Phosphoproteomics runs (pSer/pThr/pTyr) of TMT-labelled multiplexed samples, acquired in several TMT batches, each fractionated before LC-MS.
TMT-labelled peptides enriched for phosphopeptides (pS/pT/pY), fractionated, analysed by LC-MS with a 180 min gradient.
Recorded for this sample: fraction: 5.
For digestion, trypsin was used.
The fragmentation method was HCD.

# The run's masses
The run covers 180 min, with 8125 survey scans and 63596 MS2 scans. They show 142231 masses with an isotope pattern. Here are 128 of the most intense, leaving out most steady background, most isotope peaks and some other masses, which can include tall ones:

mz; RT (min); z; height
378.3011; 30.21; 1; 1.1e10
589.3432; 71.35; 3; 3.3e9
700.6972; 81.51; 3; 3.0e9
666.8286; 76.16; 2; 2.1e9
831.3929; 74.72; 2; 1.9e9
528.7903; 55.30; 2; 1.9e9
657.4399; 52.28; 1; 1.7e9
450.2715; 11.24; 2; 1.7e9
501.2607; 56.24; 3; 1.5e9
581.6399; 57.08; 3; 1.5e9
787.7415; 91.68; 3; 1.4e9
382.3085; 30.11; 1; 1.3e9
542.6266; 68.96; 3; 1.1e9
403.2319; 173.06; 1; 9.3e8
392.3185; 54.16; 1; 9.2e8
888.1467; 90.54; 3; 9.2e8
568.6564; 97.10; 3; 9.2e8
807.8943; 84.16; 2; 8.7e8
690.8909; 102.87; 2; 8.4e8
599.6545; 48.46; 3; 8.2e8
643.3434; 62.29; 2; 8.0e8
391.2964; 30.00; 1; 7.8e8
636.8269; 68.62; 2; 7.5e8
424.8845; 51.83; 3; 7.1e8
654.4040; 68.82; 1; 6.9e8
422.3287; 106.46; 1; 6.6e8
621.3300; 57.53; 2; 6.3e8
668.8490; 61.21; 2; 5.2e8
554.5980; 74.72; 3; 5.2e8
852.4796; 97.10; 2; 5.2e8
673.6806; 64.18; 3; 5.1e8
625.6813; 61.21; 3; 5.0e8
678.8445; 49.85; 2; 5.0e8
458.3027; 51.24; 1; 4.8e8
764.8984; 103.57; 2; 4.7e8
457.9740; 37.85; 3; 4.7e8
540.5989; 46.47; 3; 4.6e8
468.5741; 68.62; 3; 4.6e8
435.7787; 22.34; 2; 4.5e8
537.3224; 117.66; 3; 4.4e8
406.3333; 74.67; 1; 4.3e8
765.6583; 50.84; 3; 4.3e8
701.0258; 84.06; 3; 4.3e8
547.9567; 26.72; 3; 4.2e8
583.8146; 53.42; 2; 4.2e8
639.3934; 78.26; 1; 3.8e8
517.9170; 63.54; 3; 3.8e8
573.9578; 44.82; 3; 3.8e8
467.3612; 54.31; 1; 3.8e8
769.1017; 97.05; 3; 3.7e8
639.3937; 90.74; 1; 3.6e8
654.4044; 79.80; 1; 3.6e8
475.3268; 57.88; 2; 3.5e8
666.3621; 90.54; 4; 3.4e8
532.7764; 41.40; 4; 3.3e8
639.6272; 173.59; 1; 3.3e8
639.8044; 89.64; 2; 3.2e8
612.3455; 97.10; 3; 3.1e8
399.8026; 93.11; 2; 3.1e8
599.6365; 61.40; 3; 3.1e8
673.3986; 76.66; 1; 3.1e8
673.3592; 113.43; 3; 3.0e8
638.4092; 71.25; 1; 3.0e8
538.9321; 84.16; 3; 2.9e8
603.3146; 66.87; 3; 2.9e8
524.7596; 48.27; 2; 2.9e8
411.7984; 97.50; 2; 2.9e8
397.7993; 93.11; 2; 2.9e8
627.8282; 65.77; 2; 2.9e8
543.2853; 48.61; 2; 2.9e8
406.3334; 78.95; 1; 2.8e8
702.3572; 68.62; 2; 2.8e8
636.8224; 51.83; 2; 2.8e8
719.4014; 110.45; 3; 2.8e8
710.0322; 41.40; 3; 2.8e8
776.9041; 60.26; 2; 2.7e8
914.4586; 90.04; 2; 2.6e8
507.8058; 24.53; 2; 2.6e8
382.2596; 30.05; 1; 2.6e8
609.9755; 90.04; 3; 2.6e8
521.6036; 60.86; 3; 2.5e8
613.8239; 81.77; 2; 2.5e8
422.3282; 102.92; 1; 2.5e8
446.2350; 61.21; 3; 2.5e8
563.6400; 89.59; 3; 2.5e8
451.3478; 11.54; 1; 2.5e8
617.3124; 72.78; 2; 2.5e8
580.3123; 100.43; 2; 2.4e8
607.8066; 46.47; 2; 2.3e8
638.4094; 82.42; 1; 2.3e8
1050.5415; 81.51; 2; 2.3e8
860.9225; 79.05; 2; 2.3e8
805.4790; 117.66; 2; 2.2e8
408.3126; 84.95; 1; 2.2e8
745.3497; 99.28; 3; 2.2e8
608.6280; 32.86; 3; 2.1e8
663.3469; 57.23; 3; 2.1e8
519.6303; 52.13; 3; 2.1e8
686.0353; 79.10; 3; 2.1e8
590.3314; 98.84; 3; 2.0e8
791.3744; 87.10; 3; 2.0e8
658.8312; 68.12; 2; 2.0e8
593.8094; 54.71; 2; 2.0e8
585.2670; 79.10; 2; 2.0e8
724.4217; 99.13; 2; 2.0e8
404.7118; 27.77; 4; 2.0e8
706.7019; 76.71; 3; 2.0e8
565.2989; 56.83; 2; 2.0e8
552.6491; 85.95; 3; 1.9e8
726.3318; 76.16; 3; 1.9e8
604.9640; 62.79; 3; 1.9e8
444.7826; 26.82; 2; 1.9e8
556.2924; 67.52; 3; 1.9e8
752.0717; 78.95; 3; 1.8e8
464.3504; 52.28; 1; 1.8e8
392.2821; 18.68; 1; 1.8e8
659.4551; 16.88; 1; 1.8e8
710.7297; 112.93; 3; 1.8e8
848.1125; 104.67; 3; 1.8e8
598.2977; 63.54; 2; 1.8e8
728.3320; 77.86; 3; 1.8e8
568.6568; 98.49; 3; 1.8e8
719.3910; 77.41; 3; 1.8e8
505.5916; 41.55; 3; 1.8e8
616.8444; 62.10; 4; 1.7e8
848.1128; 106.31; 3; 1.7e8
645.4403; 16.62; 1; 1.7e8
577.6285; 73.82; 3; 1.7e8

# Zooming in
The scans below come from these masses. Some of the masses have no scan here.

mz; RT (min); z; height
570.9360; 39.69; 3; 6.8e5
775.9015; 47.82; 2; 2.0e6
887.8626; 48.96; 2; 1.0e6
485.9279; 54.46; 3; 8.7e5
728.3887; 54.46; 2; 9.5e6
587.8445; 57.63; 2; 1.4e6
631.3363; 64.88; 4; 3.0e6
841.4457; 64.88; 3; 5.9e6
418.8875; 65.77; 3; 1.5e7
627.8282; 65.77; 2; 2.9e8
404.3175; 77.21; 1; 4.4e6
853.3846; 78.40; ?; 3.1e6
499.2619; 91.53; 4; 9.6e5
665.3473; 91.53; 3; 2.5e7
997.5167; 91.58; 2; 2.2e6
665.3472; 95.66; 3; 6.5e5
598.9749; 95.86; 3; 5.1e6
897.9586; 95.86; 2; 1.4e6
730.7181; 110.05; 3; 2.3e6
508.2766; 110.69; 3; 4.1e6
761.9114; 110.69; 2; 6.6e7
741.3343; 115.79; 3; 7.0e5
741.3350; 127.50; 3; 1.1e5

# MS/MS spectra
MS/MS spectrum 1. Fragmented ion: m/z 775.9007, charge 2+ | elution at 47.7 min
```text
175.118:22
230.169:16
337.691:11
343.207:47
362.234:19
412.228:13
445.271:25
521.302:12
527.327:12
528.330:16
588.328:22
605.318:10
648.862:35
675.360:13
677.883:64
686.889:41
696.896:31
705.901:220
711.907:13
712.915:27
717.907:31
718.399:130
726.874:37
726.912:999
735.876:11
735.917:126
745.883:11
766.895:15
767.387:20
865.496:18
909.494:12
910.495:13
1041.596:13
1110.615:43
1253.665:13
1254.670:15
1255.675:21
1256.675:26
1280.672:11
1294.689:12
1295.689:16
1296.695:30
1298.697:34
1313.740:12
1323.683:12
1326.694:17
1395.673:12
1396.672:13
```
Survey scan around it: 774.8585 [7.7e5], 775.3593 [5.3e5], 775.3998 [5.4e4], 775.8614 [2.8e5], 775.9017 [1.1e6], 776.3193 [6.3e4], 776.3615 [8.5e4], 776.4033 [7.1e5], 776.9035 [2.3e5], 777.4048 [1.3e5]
Fragment ions: 175.118 is y1; 343.207 is y3; 362.234 is b1; 412.228 is y4-H3PO4; 521.302 is b7++; 588.328 is b3; 675.360 is b4; 726.912 is precursor-H3PO4++; 766.895 is precursor-H2O++; 767.387 is precursor-NH3++; 865.496 is y8-H3PO4; 1041.596 is b7; 1110.615 is b8-H3PO4
Proposed sequence: [TMTpro]-GPESPLRS[Phospho]PAR (0.75)

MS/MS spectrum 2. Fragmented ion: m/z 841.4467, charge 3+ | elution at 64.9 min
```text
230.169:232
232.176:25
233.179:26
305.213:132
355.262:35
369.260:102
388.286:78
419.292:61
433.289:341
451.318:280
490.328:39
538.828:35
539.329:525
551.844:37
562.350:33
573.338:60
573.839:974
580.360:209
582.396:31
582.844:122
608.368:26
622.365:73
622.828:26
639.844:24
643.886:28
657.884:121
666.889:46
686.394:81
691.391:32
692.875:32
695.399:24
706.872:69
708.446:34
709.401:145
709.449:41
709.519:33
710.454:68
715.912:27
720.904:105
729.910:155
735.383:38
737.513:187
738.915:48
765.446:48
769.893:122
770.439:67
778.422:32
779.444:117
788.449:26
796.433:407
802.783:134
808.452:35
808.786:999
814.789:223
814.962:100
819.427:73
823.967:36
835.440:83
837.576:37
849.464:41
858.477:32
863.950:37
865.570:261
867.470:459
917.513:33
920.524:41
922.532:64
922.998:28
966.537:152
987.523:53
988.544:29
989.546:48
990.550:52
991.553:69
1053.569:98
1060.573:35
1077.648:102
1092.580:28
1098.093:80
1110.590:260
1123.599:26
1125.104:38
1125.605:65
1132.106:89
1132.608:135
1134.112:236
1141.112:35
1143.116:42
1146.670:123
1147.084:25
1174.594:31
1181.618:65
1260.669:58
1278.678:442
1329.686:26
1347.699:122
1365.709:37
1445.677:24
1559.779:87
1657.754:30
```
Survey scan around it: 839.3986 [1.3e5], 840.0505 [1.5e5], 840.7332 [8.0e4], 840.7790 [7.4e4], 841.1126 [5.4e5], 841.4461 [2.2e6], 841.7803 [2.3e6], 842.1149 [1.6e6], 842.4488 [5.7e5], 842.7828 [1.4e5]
Fragment ions: 305.213 is intact tag; 369.260 is b1++; 433.289 is b2++; 451.318 is y1; 539.329 is b4++; 562.350 is y2-H2O; 573.839 is b5-H3PO4++; 580.360 is y2; 622.365 is b6-H3PO4++; 622.828 is b5++; 639.844 is y10++; 657.884 is b7-H3PO4++; 686.394 is b8-H3PO4++; 691.391 is y3-H2O; 706.872 is b7++; 709.401 is y3; 709.519 is a1; 729.910 is b9-H3PO4++; 735.383 is b8++; 737.513 is b1; 769.893 is b9-H2O++; 778.422 is y4-H2O; 779.444 is b10-H3PO4++; 796.433 is y4; 808.786 is precursor-H3PO4+++; 814.962 is b11-H3PO4++; 819.427 is b10-H2O++; 835.440 is precursor-H2O+++; 837.576 is a2; 849.464 is y5-H2O; 858.477 is b12-H3PO4++; 863.950 is b11++; 865.570 is b2; 867.470 is y5; 922.998 is b13-H3PO4++; 966.537 is y6; 987.523 is b14-H3PO4++; 1053.569 is y7; 1077.648 is b4; 1092.580 is y8-H2O; 1110.590 is y8; 1146.670 is b5-H3PO4; 1181.618 is y9; 1260.669 is y10-H2O; 1278.678 is y10; 1347.699 is y11-H3PO4; 1445.677 is y11; 1559.779 is y13-H3PO4; 1657.754 is y13
Proposed sequence: [TMTpro]-K[TMTpro]QPDS[Phospho]PAGSVASEEK[TMTpro] (0.99)

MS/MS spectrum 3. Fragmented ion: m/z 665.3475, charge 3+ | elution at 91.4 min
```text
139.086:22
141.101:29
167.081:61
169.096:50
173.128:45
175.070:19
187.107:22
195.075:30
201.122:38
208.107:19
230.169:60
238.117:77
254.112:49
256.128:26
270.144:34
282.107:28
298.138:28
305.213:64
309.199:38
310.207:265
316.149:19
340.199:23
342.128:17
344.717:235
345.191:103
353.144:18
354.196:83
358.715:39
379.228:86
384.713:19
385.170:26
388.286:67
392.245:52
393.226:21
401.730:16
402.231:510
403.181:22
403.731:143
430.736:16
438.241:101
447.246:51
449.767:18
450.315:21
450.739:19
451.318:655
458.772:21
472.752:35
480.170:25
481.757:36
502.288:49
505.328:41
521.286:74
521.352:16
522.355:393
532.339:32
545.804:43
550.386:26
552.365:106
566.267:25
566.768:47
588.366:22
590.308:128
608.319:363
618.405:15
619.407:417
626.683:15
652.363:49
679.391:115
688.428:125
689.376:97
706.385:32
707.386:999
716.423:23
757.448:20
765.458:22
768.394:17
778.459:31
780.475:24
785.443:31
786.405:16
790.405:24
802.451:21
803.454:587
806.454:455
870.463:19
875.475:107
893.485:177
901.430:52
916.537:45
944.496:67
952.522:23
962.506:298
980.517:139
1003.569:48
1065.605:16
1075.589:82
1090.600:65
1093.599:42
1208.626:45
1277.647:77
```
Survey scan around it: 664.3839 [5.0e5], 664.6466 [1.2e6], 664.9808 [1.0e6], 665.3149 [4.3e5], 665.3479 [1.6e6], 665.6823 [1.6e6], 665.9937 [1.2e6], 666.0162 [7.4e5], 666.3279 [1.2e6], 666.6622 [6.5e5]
Fragment ions: 141.101 is PA-CO internal; 169.096 is PA internal; 173.128 is SL-CO internal; 175.070 is SS internal; 187.107 is SV internal; 201.122 is SL internal; 298.138 is ESV-H2O internal; 305.213 is intact tag; 310.207 is y3++; 316.149 is ESV internal; 344.717 is y4-H3PO4++; 392.245 is b1; 402.231 is y5-H3PO4++; 403.181 is SSLD internal; 451.318 is y1; 458.772 is y6-H3PO4++; 502.288 is y7-H3PO4++; 505.328 is y2-NH3; 521.286 is b2; 522.355 is y2; 545.804 is y8-H3PO4++; 590.308 is b3-H2O; 608.319 is b3; 619.407 is y3; 679.391 is a4; 688.428 is y4-H3PO4; 689.376 is b4-H2O; 707.386 is b4; 768.394 is y4-H2O; 778.459 is a5; 786.405 is y4; 803.454 is y5-H3PO4; 806.454 is b5; 875.475 is b6-H2O; 893.485 is b6; 901.430 is y5; 916.537 is y6-H3PO4; 952.522 is a7; 962.506 is b7-H2O; 980.517 is b7; 1003.569 is y7-H3PO4; 1065.605 is a8; 1075.589 is b8-H2O; 1090.600 is y8-H3PO4; 1093.599 is b8; 1208.626 is b9; 1277.647 is b10-H3PO4
Proposed sequence: [TMTpro]-SESVVSSLDS[Phospho]PAK[TMTpro] (0.99)

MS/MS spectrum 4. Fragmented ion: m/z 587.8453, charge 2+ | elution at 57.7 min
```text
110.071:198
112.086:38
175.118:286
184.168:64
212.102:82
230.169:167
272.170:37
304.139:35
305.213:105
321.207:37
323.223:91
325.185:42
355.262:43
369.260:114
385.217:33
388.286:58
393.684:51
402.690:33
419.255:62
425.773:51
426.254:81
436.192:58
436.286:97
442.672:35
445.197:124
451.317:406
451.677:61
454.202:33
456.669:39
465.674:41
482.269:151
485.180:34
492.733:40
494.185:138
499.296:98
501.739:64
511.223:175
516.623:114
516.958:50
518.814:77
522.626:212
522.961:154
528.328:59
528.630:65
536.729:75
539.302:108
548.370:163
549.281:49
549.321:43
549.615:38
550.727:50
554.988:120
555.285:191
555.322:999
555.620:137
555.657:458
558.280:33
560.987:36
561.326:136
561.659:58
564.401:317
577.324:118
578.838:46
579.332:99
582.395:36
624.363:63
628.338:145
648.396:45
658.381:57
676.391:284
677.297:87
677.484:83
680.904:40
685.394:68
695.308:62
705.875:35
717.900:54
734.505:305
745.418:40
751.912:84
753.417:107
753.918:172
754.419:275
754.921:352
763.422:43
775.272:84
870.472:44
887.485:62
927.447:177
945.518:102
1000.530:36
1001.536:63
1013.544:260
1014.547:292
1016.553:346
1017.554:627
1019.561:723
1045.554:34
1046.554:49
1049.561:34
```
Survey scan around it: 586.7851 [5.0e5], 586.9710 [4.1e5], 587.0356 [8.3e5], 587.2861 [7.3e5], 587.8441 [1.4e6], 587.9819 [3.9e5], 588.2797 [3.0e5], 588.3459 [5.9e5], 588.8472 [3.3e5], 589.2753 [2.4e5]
Fragment ions: 112.086 is imm(R-NH3); 175.118 is y1; 305.213 is intact tag; 385.217 is y3-NH3; 419.255 is b1; 482.269 is y4-NH3; 499.296 is y4; 577.324 is b3; 578.838 is precursor-H2O++; 579.332 is precursor-NH3++; 648.396 is a4; 658.381 is b4-H2O; 676.391 is b4; 685.394 is y6; 887.485 is b6
Proposed sequence: [TMTpro]-NASVPNLR (0.90)

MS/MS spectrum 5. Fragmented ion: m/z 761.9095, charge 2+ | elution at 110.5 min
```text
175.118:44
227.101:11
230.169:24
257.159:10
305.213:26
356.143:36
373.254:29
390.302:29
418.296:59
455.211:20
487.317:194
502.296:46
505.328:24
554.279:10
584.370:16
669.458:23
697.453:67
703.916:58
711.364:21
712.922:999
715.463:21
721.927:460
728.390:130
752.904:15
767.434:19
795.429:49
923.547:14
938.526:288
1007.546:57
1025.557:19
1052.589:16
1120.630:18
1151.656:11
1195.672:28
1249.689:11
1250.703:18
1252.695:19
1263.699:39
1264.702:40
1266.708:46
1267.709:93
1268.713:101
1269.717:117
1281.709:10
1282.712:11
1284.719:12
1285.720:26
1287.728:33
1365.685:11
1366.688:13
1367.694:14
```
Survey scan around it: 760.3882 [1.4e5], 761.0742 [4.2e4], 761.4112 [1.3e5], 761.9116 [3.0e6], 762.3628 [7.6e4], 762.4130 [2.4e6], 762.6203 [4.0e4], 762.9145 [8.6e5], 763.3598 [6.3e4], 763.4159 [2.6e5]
Fragment ions: 175.118 is y1; 227.101 is PE internal; 257.159 is y2-NH3; 305.213 is intact tag; 356.143 is PEE internal; 373.254 is y3; 390.302 is a1; 418.296 is b1; 455.211 is PEEV internal; 487.317 is b2-H3PO4; 502.296 is y4; 554.279 is PEEVV internal; 584.370 is b3-H3PO4; 697.453 is b4-H3PO4; 711.364 is y6-NH3; 712.922 is precursor-H3PO4++; 728.390 is y6; 752.904 is precursor-H2O++; 767.434 is a4; 795.429 is b4; 923.547 is b6-H3PO4; 938.526 is y8; 1007.546 is y9-H3PO4; 1052.589 is b7-H3PO4; 1151.656 is b8-H3PO4
Proposed sequence: [TMTpro]-LS[Phospho]PIPEEVVR (0.99)

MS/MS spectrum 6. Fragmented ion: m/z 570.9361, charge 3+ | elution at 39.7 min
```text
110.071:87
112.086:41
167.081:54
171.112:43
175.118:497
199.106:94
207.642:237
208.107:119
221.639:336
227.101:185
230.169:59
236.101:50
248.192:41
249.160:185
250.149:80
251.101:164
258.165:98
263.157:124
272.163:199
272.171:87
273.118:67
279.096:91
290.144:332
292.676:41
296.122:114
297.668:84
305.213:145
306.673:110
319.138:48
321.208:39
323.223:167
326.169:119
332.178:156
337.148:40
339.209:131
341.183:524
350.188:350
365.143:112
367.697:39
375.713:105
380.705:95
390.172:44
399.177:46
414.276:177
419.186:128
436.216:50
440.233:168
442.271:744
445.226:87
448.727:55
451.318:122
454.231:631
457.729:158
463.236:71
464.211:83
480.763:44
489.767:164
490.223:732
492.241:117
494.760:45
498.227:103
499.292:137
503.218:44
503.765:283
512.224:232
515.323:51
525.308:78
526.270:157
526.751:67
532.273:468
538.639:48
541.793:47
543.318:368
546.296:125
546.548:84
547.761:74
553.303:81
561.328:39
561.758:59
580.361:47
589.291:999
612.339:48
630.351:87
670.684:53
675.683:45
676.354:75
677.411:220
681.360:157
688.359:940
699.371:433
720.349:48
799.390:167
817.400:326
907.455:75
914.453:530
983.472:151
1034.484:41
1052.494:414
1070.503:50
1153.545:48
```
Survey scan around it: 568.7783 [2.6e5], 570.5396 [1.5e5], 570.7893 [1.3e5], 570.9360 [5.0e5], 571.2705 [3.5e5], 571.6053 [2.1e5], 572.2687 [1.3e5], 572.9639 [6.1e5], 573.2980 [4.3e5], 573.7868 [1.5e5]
Fragment ions: 110.071 is imm(H); 112.086 is imm(R-NH3); 171.112 is VA internal; 175.118 is y1; 199.106 is PE-CO internal; 221.639 is b1++; 227.101 is PE internal; 263.157 is b2-H2O++; 272.163 is b2++; 273.118 is y2-NH3; 290.144 is y2; 305.213 is intact tag; 306.673 is b3-H2O++; 326.169 is PEV internal; 350.188 is b4-H3PO4++; 390.172 is b4-H2O++; 399.177 is b4++; 414.276 is a1; 419.186 is y3; 442.271 is b1; 448.727 is y8-H2O++; 457.729 is y8++; 463.236 is b6-H3PO4++; 490.223 is y4; 492.241 is y9-H3PO4++; 503.218 is b6-H2O++; 512.224 is b6++; 515.323 is a2; 525.308 is b2-H2O; 543.318 is b2; 561.758 is b7++; 589.291 is y5; 612.339 is b3-H2O; 630.351 is b3; 688.359 is y6; 699.371 is b4-H3PO4; 799.390 is y7-H2O; 817.400 is y7; 914.453 is y8; 983.472 is y9-H3PO4; 1070.503 is y10-H3PO4
Proposed sequence: [TMTpro]-HTSS[Phospho]PEVVAEDR (0.98)

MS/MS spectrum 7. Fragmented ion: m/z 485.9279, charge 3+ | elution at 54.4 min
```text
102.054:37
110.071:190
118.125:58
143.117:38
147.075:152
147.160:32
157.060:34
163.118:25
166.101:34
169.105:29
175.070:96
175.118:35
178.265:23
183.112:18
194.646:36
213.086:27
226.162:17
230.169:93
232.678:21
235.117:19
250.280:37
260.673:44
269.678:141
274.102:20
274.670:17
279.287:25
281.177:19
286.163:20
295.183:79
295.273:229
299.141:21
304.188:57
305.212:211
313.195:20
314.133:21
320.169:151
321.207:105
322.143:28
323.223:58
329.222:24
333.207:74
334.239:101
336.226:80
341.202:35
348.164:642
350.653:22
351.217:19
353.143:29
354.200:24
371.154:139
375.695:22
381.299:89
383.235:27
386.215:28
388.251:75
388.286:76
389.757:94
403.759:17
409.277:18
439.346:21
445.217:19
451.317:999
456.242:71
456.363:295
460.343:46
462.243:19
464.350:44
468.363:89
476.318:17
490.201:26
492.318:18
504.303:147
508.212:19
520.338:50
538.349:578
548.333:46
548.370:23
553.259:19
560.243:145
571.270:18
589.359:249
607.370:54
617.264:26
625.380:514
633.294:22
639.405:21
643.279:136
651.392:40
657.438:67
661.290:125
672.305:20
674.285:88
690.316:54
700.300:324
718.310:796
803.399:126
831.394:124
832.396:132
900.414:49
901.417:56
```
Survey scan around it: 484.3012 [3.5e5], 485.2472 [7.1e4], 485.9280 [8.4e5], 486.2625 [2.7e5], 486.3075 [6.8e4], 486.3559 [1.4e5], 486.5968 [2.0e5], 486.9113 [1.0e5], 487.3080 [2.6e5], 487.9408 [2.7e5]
Fragment ions: 226.162 is y1++; 260.673 is y2-H2O++; 269.678 is y2++; 304.188 is y3-H2O++; 305.212 is intact tag; 313.195 is y3++; 451.317 is y1; 520.338 is y2-H2O; 538.349 is y2; 607.370 is y3-H2O; 617.264 is b2; 625.380 is y3; 690.316 is a3; 700.300 is b3-H2O; 718.310 is b3; 803.399 is a4; 831.394 is b4; 832.396 is b4 isotope; 900.414 is b5-H2O; 901.417 is b5-H2O isotope
Proposed sequence: [TMTpro]-T[Phospho]MTISSK[TMTpro] (0.90)

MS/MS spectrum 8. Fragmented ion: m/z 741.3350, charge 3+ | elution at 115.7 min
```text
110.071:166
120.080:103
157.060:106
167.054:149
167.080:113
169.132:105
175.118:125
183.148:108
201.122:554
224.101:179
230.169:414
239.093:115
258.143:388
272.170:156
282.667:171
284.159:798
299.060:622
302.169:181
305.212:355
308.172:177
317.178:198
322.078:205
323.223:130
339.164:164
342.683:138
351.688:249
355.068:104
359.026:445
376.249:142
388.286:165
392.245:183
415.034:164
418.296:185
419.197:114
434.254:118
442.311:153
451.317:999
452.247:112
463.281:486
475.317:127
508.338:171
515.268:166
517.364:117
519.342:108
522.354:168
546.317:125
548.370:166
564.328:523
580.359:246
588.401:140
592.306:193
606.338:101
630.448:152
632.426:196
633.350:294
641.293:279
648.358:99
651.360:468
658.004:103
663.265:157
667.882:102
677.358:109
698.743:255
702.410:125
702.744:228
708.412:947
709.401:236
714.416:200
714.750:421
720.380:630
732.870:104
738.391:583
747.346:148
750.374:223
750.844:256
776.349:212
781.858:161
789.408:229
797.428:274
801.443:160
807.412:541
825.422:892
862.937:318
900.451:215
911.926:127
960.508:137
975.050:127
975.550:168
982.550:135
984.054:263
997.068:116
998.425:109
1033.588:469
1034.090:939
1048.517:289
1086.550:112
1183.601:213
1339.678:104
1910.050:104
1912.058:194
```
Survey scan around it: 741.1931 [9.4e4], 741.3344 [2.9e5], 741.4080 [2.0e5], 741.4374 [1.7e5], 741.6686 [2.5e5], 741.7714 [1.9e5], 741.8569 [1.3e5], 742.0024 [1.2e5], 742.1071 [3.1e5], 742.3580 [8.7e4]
Fragment ions: 110.071 is imm(H); 201.122 is y2-H3PO4; 302.169 is y3-H3PO4; 305.212 is intact tag; 322.078 is PGS[Phospho] internal; 392.245 is b1; 463.281 is b2; 546.317 is b3-H2O; 564.328 is b3; 633.350 is b4-H2O; 651.360 is b4; 677.358 is PIHSLE internal; 720.380 is b5-H2O; 738.391 is b5; 747.346 is b12++; 781.858 is b13-H2O++; 797.428 is a6; 807.412 is b6-H2O; 825.422 is b6; 862.937 is b15-H3PO4++; 911.926 is b15++; 1048.517 is b9-H3PO4
Proposed sequence: [TMTpro]-SATSSSPGS[Phospho]PIHSLETS[Phospho]L (0.75); alternatively [TMTpro]-SATSSSPGS[Phospho]PIHSLET[Phospho]SL (0.10); alternatively [TMTpro]-SATSSSPGS[Phospho]PLHSLET[Phospho]SL (0.10)

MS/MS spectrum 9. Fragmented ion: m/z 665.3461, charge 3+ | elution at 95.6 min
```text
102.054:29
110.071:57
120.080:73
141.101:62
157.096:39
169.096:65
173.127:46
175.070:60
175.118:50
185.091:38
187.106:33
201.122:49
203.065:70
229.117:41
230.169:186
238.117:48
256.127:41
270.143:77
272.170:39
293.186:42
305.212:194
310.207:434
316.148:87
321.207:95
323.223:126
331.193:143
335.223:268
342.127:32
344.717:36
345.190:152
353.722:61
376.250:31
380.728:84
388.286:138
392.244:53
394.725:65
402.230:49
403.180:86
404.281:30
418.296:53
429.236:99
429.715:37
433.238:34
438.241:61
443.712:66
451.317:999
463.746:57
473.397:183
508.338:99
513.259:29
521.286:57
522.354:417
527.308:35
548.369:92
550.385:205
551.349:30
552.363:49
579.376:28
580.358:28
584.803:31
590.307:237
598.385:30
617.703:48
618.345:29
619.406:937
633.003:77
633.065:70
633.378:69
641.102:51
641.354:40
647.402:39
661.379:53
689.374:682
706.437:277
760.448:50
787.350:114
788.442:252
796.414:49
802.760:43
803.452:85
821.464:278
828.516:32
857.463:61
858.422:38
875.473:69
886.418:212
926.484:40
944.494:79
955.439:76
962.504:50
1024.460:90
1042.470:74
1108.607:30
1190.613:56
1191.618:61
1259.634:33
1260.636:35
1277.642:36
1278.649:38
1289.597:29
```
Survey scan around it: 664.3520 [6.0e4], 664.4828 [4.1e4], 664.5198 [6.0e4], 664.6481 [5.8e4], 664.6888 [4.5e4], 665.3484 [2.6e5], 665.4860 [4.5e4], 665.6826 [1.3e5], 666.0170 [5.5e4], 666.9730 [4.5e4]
The same precursor as scan 3, but 4 min later. A modification may sit on another residue here, which would move the fragments between the two sites. The peaks in common include that scan's b1, b2, y1, y2, y3 and y3++.
Fragment ions: 102.054 is imm(E); 141.101 is PA-CO internal; 157.096 is SP-CO internal; 169.096 is PA internal; 173.127 is SL-CO internal; 175.070 is SS internal; 185.091 is SP internal; 187.106 is VS internal; 201.122 is SL internal; 203.065 is DS internal; 229.117 is LD internal; 238.117 is SPA-H2O internal; 256.127 is SPA internal; 305.212 is intact tag; 310.207 is y3++; 316.148 is SLD internal; 344.717 is y4-H2O++; 353.722 is y4++; 392.244 is b1; 402.230 is y5-H2O++; 403.180 is SSLD internal; 451.317 is y1; 521.286 is b2; 522.354 is y2; 590.307 is b3-H3PO4; 619.406 is y3; 689.374 is b4-H3PO4; 706.437 is y4; 787.350 is b4; 788.442 is b5-H3PO4; 803.452 is y5-H2O; 821.464 is y5; 858.422 is a5; 875.473 is b6-H3PO4; 886.418 is b5; 955.439 is b6-H2O; 962.504 is b7-H3PO4; 1042.470 is b7-H2O; 1108.607 is y8; 1190.613 is b9-H3PO4; 1191.618 is b9-H3PO4 isotope; 1277.642 is b10-H3PO4; 1278.649 is b10-H3PO4 isotope
Proposed sequence: [TMTpro]-SES[Phospho]VVSSLDSPAK[TMTpro] (0.99)

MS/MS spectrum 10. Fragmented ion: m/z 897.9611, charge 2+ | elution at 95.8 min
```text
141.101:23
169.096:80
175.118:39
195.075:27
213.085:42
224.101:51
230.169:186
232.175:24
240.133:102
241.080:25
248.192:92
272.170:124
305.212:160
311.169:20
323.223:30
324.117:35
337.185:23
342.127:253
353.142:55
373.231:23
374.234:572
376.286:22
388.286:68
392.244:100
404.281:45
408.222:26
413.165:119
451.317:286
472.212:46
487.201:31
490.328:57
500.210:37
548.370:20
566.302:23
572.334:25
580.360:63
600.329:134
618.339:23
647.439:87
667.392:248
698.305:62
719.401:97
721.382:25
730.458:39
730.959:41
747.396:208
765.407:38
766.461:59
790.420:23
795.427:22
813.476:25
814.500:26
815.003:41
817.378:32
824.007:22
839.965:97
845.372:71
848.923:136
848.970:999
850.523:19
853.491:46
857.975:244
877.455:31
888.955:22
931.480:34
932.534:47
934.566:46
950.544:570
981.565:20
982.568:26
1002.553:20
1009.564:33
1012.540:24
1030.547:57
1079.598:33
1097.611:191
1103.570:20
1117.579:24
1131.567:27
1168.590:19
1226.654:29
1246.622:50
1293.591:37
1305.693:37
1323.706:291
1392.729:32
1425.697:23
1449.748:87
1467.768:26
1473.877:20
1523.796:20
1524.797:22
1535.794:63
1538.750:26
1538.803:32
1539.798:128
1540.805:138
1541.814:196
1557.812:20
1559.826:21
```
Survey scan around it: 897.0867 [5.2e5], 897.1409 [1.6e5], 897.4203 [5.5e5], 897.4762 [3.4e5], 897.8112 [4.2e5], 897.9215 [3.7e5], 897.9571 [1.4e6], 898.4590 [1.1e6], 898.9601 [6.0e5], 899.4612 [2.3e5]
Fragment ions: 305.212 is intact tag; 451.317 is y1; 472.212 is b1; 580.360 is y2; 600.329 is b3-H3PO4; 667.392 is y3; 698.305 is b3; 747.396 is b4-H3PO4; 766.461 is y4; 817.378 is a4; 845.372 is b4; 848.970 is precursor-H3PO4++; 853.491 is y5; 888.955 is precursor-H2O++; 931.480 is b6-H3PO4; 932.534 is y6-H2O; 950.544 is y6; 1030.547 is b7-H3PO4; 1079.598 is y7-H2O; 1097.611 is y7; 1117.579 is b8-H3PO4; 1226.654 is y8; 1246.622 is b9-H3PO4; 1305.693 is y9-H2O; 1323.706 is y9
Proposed sequence: [TMTpro]-S[Phospho]PEFPSVSEK[TMTpro] (0.99)

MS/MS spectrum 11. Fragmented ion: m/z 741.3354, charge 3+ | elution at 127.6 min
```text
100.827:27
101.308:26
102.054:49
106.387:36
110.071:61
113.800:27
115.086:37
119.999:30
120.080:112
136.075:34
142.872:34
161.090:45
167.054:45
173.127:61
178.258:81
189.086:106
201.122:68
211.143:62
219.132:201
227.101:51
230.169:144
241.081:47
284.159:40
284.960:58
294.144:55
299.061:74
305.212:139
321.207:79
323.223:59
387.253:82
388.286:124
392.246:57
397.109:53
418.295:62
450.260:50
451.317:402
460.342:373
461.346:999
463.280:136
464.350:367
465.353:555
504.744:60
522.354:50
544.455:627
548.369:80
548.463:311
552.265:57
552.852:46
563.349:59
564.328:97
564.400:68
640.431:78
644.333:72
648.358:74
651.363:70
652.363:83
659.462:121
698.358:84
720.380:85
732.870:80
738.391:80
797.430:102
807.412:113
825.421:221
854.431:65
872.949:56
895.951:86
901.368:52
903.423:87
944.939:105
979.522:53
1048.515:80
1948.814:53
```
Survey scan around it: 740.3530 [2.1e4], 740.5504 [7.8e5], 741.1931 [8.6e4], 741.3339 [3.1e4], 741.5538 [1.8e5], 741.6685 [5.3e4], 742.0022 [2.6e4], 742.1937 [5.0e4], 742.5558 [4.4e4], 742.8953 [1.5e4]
Fragment ions: 102.054 is imm(E); 110.071 is imm(H); 201.122 is y2-H2O; 219.132 is y2; 305.212 is intact tag; 392.246 is b1; 463.280 is b2; 564.328 is b3; 651.363 is b4; 698.358 is b12-H3PO4++; 720.380 is b5-H2O; 738.391 is b5; 797.430 is a6; 807.412 is b6-H2O; 825.421 is b6; 1048.515 is b9-H3PO4
Proposed sequence: [TMTpro]-SATSSSPGS[Phospho]PIHS[Phospho]LETSL (0.35); alternatively [TMTpro]-SATSSSPGS[Phospho]PLHS[Phospho]LETSL (0.35); alternatively [TMTpro]-SATSSSPGS[Phospho]PIHSLET[Phospho]SL (0.20)

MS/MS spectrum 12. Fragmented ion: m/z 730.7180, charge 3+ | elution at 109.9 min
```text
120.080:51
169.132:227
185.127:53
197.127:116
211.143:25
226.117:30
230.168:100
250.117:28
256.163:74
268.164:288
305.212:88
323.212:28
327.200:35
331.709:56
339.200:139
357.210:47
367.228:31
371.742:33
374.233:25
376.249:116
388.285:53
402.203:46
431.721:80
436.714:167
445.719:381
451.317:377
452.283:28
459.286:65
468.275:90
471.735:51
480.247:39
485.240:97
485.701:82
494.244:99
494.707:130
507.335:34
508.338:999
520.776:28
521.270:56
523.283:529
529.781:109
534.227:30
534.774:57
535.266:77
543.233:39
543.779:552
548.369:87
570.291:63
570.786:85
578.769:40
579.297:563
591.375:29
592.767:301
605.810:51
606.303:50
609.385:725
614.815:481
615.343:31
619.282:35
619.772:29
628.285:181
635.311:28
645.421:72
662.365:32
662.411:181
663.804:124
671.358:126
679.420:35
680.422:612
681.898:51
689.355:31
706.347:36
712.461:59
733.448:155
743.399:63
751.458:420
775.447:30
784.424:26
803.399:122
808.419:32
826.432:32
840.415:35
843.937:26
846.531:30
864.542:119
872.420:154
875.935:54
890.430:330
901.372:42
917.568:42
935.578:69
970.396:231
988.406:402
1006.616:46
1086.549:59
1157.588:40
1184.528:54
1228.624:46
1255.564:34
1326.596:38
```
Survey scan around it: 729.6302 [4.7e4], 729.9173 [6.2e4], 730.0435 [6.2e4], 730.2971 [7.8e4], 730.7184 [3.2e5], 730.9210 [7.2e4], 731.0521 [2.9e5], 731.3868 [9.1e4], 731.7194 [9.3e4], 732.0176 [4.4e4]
Fragment ions: 169.132 is PV-CO internal; 185.127 is AL internal; 197.127 is PV internal; 256.163 is AAL internal; 268.164 is PVA internal; 305.212 is intact tag; 327.200 is AALA internal; 331.709 is y4-H2O++; 339.200 is PVAA internal; 357.210 is LAAT internal; 367.228 is y5-H2O++; 376.249 is b1; 451.317 is y1; 452.283 is PVAAL internal; 459.286 is y7-H2O++; 508.338 is y2; 523.283 is b2; 591.375 is y3-H2O; 609.385 is y3; 662.411 is y4-H2O; 680.422 is y4; 689.355 is b4-H3PO4; 733.448 is y5-H2O; 751.458 is y5; 803.399 is b5-H3PO4; 846.531 is y6-H2O; 864.542 is y6; 890.430 is b6-H3PO4; 901.372 is b5; 917.568 is y7-H2O; 935.578 is y7; 970.396 is b6-H2O; 988.406 is b6; 1006.616 is y8; 1086.549 is b8-H3PO4; 1157.588 is b9-H3PO4; 1184.528 is b8; 1228.624 is b10-H3PO4; 1255.564 is b9; 1326.596 is b10
Proposed sequence: [TMTpro]-AM[Oxidation]PS[Phospho]NSPVAALAATGK[TMTpro] (0.98)

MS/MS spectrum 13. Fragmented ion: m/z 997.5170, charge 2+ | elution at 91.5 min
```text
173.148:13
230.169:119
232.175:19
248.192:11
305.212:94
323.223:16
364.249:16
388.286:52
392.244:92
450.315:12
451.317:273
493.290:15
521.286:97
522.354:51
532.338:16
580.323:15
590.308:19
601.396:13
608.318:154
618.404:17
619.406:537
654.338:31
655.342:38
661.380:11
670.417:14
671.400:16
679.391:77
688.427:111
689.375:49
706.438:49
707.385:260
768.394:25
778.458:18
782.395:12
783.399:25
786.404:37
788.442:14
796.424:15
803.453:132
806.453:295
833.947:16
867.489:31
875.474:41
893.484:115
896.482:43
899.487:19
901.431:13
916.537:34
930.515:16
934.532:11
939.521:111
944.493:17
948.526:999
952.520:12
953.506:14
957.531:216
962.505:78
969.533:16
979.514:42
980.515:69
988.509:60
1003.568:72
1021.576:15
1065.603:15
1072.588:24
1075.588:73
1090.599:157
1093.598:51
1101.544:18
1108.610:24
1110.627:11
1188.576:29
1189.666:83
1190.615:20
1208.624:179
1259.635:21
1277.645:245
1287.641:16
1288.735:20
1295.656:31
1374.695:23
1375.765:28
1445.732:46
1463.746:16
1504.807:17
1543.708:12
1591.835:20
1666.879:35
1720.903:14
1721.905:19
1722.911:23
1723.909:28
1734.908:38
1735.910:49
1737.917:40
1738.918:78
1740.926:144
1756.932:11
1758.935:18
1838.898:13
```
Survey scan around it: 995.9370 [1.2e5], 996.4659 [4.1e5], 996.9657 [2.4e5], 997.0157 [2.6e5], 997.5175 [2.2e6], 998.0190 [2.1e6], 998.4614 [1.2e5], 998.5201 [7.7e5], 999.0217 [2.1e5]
Same neutral mass as scan 3, at another charge and at about the same time. Recurring here: that scan's b7, b8, b9, y1, y2, y3, y4 and y5.
Fragment ions: 305.212 is intact tag; 364.249 is a1; 392.244 is b1; 451.317 is y1; 493.290 is a2; 521.286 is b2; 522.354 is y2; 580.323 is a3; 590.308 is b3-H2O; 601.396 is y3-H2O; 608.318 is b3; 619.406 is y3; 679.391 is a4; 688.427 is y4-H3PO4; 689.375 is b4-H2O; 707.385 is b4; 768.394 is y4-H2O; 778.458 is a5; 786.404 is y4; 788.442 is b5-H2O; 803.453 is y5-H3PO4; 806.453 is b5; 875.474 is b6-H2O; 893.484 is b6; 901.431 is y5; 916.537 is y6-H3PO4; 948.526 is precursor-H3PO4++; 952.520 is a7; 962.505 is b7-H2O; 980.515 is b7; 988.509 is precursor-H2O++; 1003.568 is y7-H3PO4; 1065.603 is a8; 1075.588 is b8-H2O; 1090.599 is y8-H3PO4; 1093.598 is b8; 1101.544 is y7; 1188.576 is y8; 1189.666 is y9-H3PO4; 1190.615 is b9-H2O; 1208.624 is b9; 1277.645 is b10-H3PO4; 1287.641 is y9; 1288.735 is y10-H3PO4; 1374.695 is b11-H3PO4; 1375.765 is y11-H3PO4; 1445.732 is b12-H3PO4; 1504.807 is y12-H3PO4; 1543.708 is b12
Proposed sequence: [TMTpro]-SESVVSSLDS[Phospho]PAK[TMTpro] (0.99)

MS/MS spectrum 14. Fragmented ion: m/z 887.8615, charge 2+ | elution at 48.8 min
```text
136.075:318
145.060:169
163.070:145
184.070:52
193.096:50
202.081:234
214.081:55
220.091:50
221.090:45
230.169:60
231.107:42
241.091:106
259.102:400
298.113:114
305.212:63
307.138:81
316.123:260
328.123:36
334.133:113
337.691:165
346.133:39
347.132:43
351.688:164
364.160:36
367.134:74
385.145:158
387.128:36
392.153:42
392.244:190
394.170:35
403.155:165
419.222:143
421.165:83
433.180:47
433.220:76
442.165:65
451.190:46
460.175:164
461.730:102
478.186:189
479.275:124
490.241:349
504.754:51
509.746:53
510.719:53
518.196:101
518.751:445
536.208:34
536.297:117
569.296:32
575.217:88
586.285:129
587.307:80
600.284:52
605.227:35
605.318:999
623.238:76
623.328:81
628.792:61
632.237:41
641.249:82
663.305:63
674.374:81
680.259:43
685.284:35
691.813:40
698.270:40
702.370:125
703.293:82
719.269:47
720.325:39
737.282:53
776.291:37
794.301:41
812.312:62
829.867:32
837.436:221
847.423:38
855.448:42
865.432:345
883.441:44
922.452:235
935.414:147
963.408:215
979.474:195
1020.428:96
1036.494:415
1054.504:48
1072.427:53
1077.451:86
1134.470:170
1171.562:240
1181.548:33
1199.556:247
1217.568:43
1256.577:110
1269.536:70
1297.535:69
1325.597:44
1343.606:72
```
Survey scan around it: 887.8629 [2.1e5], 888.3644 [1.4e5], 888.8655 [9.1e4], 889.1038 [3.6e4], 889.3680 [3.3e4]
Fragment ions: 136.075 is imm(Y); 145.060 is y2-H2O; 163.070 is y2; 193.096 is YG-CO internal; 202.081 is y3-H2O; 220.091 is y3; 221.090 is YG internal; 259.102 is y4-H2O; 305.212 is intact tag; 316.123 is y5-H2O; 334.133 is y5; 392.244 is b1; 403.155 is y6-H2O; 421.165 is y6; 460.175 is y7-H2O; 478.186 is y7; 479.275 is b2; 536.297 is b3; 605.318 is b4-H3PO4; 623.238 is y8-H2O; 641.249 is y8; 680.259 is y9-H2O; 685.284 is b4-H2O; 698.270 is y9; 702.370 is b5-H3PO4; 703.293 is b4; 737.282 is y10-H2O; 794.301 is y11-H2O; 812.312 is y11; 865.432 is b6-H3PO4; 922.452 is b7-H3PO4; 935.414 is a6; 963.408 is b6; 979.474 is b8-H3PO4; 1020.428 is b7; 1036.494 is b9-H3PO4; 1072.427 is y13; 1077.451 is b8; 1134.470 is b9; 1199.556 is b10-H3PO4; 1256.577 is b11-H3PO4; 1269.536 is a10; 1297.535 is b10; 1343.606 is b12-H3PO4
Proposed sequence: [TMTpro]-SSGS[Phospho]PYGGGYGSGGGSG (0.99)

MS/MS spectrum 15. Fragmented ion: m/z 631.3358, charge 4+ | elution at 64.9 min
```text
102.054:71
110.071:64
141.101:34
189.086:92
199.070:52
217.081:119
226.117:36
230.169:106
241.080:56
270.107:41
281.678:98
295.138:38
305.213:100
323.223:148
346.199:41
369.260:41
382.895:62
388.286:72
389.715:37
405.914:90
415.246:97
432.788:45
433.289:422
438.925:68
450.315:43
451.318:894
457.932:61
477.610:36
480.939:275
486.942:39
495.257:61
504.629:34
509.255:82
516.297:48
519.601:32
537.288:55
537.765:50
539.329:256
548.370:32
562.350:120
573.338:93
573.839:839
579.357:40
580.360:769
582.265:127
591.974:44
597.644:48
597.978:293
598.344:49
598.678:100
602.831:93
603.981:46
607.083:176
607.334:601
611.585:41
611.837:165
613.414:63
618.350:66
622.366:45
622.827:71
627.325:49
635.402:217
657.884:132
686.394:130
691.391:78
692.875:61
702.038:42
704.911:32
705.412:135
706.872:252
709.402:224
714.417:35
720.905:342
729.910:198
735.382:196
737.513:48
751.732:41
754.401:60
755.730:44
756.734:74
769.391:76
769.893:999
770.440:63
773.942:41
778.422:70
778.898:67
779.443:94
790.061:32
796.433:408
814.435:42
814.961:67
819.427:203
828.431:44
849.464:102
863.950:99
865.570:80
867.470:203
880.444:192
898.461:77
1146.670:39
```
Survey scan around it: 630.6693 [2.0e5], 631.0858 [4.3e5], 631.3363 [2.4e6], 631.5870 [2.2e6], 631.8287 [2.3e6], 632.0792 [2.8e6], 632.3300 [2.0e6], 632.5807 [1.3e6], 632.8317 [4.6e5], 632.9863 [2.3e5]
The same neutral mass as scan 2, in a different charge state and at about the same time. Recurring here: that scan's b7++, b8++, b11++, y1, y2, y3, y4 and y5.
Fragment ions: 102.054 is imm(E); 189.086 is SE-CO internal; 199.070 is SE-H2O internal; 217.081 is SE internal; 226.117 is QP internal; 281.678 is y2-H2O++; 305.213 is intact tag; 346.199 is y3-H2O++; 369.260 is b1++; 389.715 is y4-H2O++; 433.289 is b2++; 451.318 is y1; 539.329 is b4++; 562.350 is y2-H2O; 573.839 is b5-H3PO4++; 580.360 is y2; 622.366 is b6-H3PO4++; 622.827 is b5++; 657.884 is b7-H3PO4++; 686.394 is b8-H3PO4++; 691.391 is y3-H2O; 706.872 is b7++; 709.402 is y3; 729.910 is b9-H3PO4++; 735.382 is b8++; 737.513 is b1; 769.893 is b9-H2O++; 778.422 is y4-H2O; 778.898 is b9++; 779.443 is b10-H3PO4++; 796.433 is y4; 814.961 is b11-H3PO4++; 819.427 is b10-H2O++; 828.431 is b10++; 849.464 is y5-H2O; 863.950 is b11++; 865.570 is b2; 867.470 is y5; 898.461 is b12-H2O++; 1146.670 is b5-H3PO4
Proposed sequence: [TMTpro]-K[TMTpro]QPDS[Phospho]PAGSVASEEK[TMTpro] (0.99)

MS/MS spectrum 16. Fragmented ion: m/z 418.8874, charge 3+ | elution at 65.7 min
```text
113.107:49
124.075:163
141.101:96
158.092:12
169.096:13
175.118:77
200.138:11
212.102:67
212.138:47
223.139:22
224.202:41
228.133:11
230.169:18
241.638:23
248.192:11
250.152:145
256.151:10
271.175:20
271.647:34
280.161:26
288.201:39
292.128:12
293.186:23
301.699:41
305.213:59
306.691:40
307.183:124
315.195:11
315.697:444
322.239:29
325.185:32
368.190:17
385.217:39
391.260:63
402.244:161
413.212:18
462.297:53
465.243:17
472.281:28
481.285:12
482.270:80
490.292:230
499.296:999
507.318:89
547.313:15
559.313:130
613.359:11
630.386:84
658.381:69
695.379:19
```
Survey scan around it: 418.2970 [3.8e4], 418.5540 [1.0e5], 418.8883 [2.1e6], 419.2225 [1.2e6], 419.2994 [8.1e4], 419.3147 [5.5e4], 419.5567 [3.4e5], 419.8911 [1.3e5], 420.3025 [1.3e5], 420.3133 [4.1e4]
Fragment ions: 158.092 is y1-NH3; 175.118 is y1; 200.138 is NL-CO internal; 212.102 is PN internal; 228.133 is NL internal; 241.638 is y4-NH3++; 250.152 is y4++; 271.175 is y2-NH3; 288.201 is y2; 305.213 is intact tag; 325.185 is PNL internal; 385.217 is y3-NH3; 391.260 is a1; 402.244 is y3; 413.212 is precursor-NH3+++; 462.297 is a2; 472.281 is b2-H2O; 481.285 is y4-H2O; 482.270 is y4-NH3; 490.292 is b2; 499.296 is y4; 559.313 is b3-H3PO4; 658.381 is b4-H3PO4
Proposed sequence: [TMTpro]-NAS[Phospho]VPNLR (0.99)

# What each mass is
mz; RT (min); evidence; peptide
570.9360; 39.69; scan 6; [TMTpro]-HTSS[Phospho]PEVVAEDR
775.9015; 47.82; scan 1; [TMTpro]-GPESPLRS[Phospho]PAR (uncertain)
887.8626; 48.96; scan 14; [TMTpro]-SSGS[Phospho]PYGGGYGSGGGSG
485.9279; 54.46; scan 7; [TMTpro]-T[Phospho]MTISSK[TMTpro]
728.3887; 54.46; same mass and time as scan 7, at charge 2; [TMTpro]-T[Phospho]MTISSK[TMTpro]
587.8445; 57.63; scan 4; [TMTpro]-NASVPNLR
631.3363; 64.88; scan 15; [TMTpro]-K[TMTpro]QPDS[Phospho]PAGSVASEEK[TMTpro]
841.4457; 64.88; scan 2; [TMTpro]-K[TMTpro]QPDS[Phospho]PAGSVASEEK[TMTpro]
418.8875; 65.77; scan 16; [TMTpro]-NAS[Phospho]VPNLR
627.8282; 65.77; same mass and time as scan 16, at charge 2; [TMTpro]-NAS[Phospho]VPNLR
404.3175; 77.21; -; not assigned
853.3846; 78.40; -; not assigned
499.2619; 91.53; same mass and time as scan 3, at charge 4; [TMTpro]-SESVVSSLDS[Phospho]PAK[TMTpro]
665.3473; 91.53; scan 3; [TMTpro]-SESVVSSLDS[Phospho]PAK[TMTpro]
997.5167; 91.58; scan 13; [TMTpro]-SESVVSSLDS[Phospho]PAK[TMTpro]
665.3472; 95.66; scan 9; [TMTpro]-SES[Phospho]VVSSLDSPAK[TMTpro]
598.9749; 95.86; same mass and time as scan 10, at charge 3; [TMTpro]-S[Phospho]PEFPSVSEK[TMTpro]
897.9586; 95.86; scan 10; [TMTpro]-S[Phospho]PEFPSVSEK[TMTpro]
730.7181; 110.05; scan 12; [TMTpro]-AM[Oxidation]PS[Phospho]NSPVAALAATGK[TMTpro]
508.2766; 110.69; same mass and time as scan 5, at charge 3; [TMTpro]-LS[Phospho]PIPEEVVR
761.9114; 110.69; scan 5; [TMTpro]-LS[Phospho]PIPEEVVR
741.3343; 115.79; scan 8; [TMTpro]-SATSSSPGS[Phospho]PIHSLETS[Phospho]L (site uncertain)
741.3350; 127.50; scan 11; [TMTpro]-SATSSSPGS[Phospho]PIHS[Phospho]LETSL (site uncertain)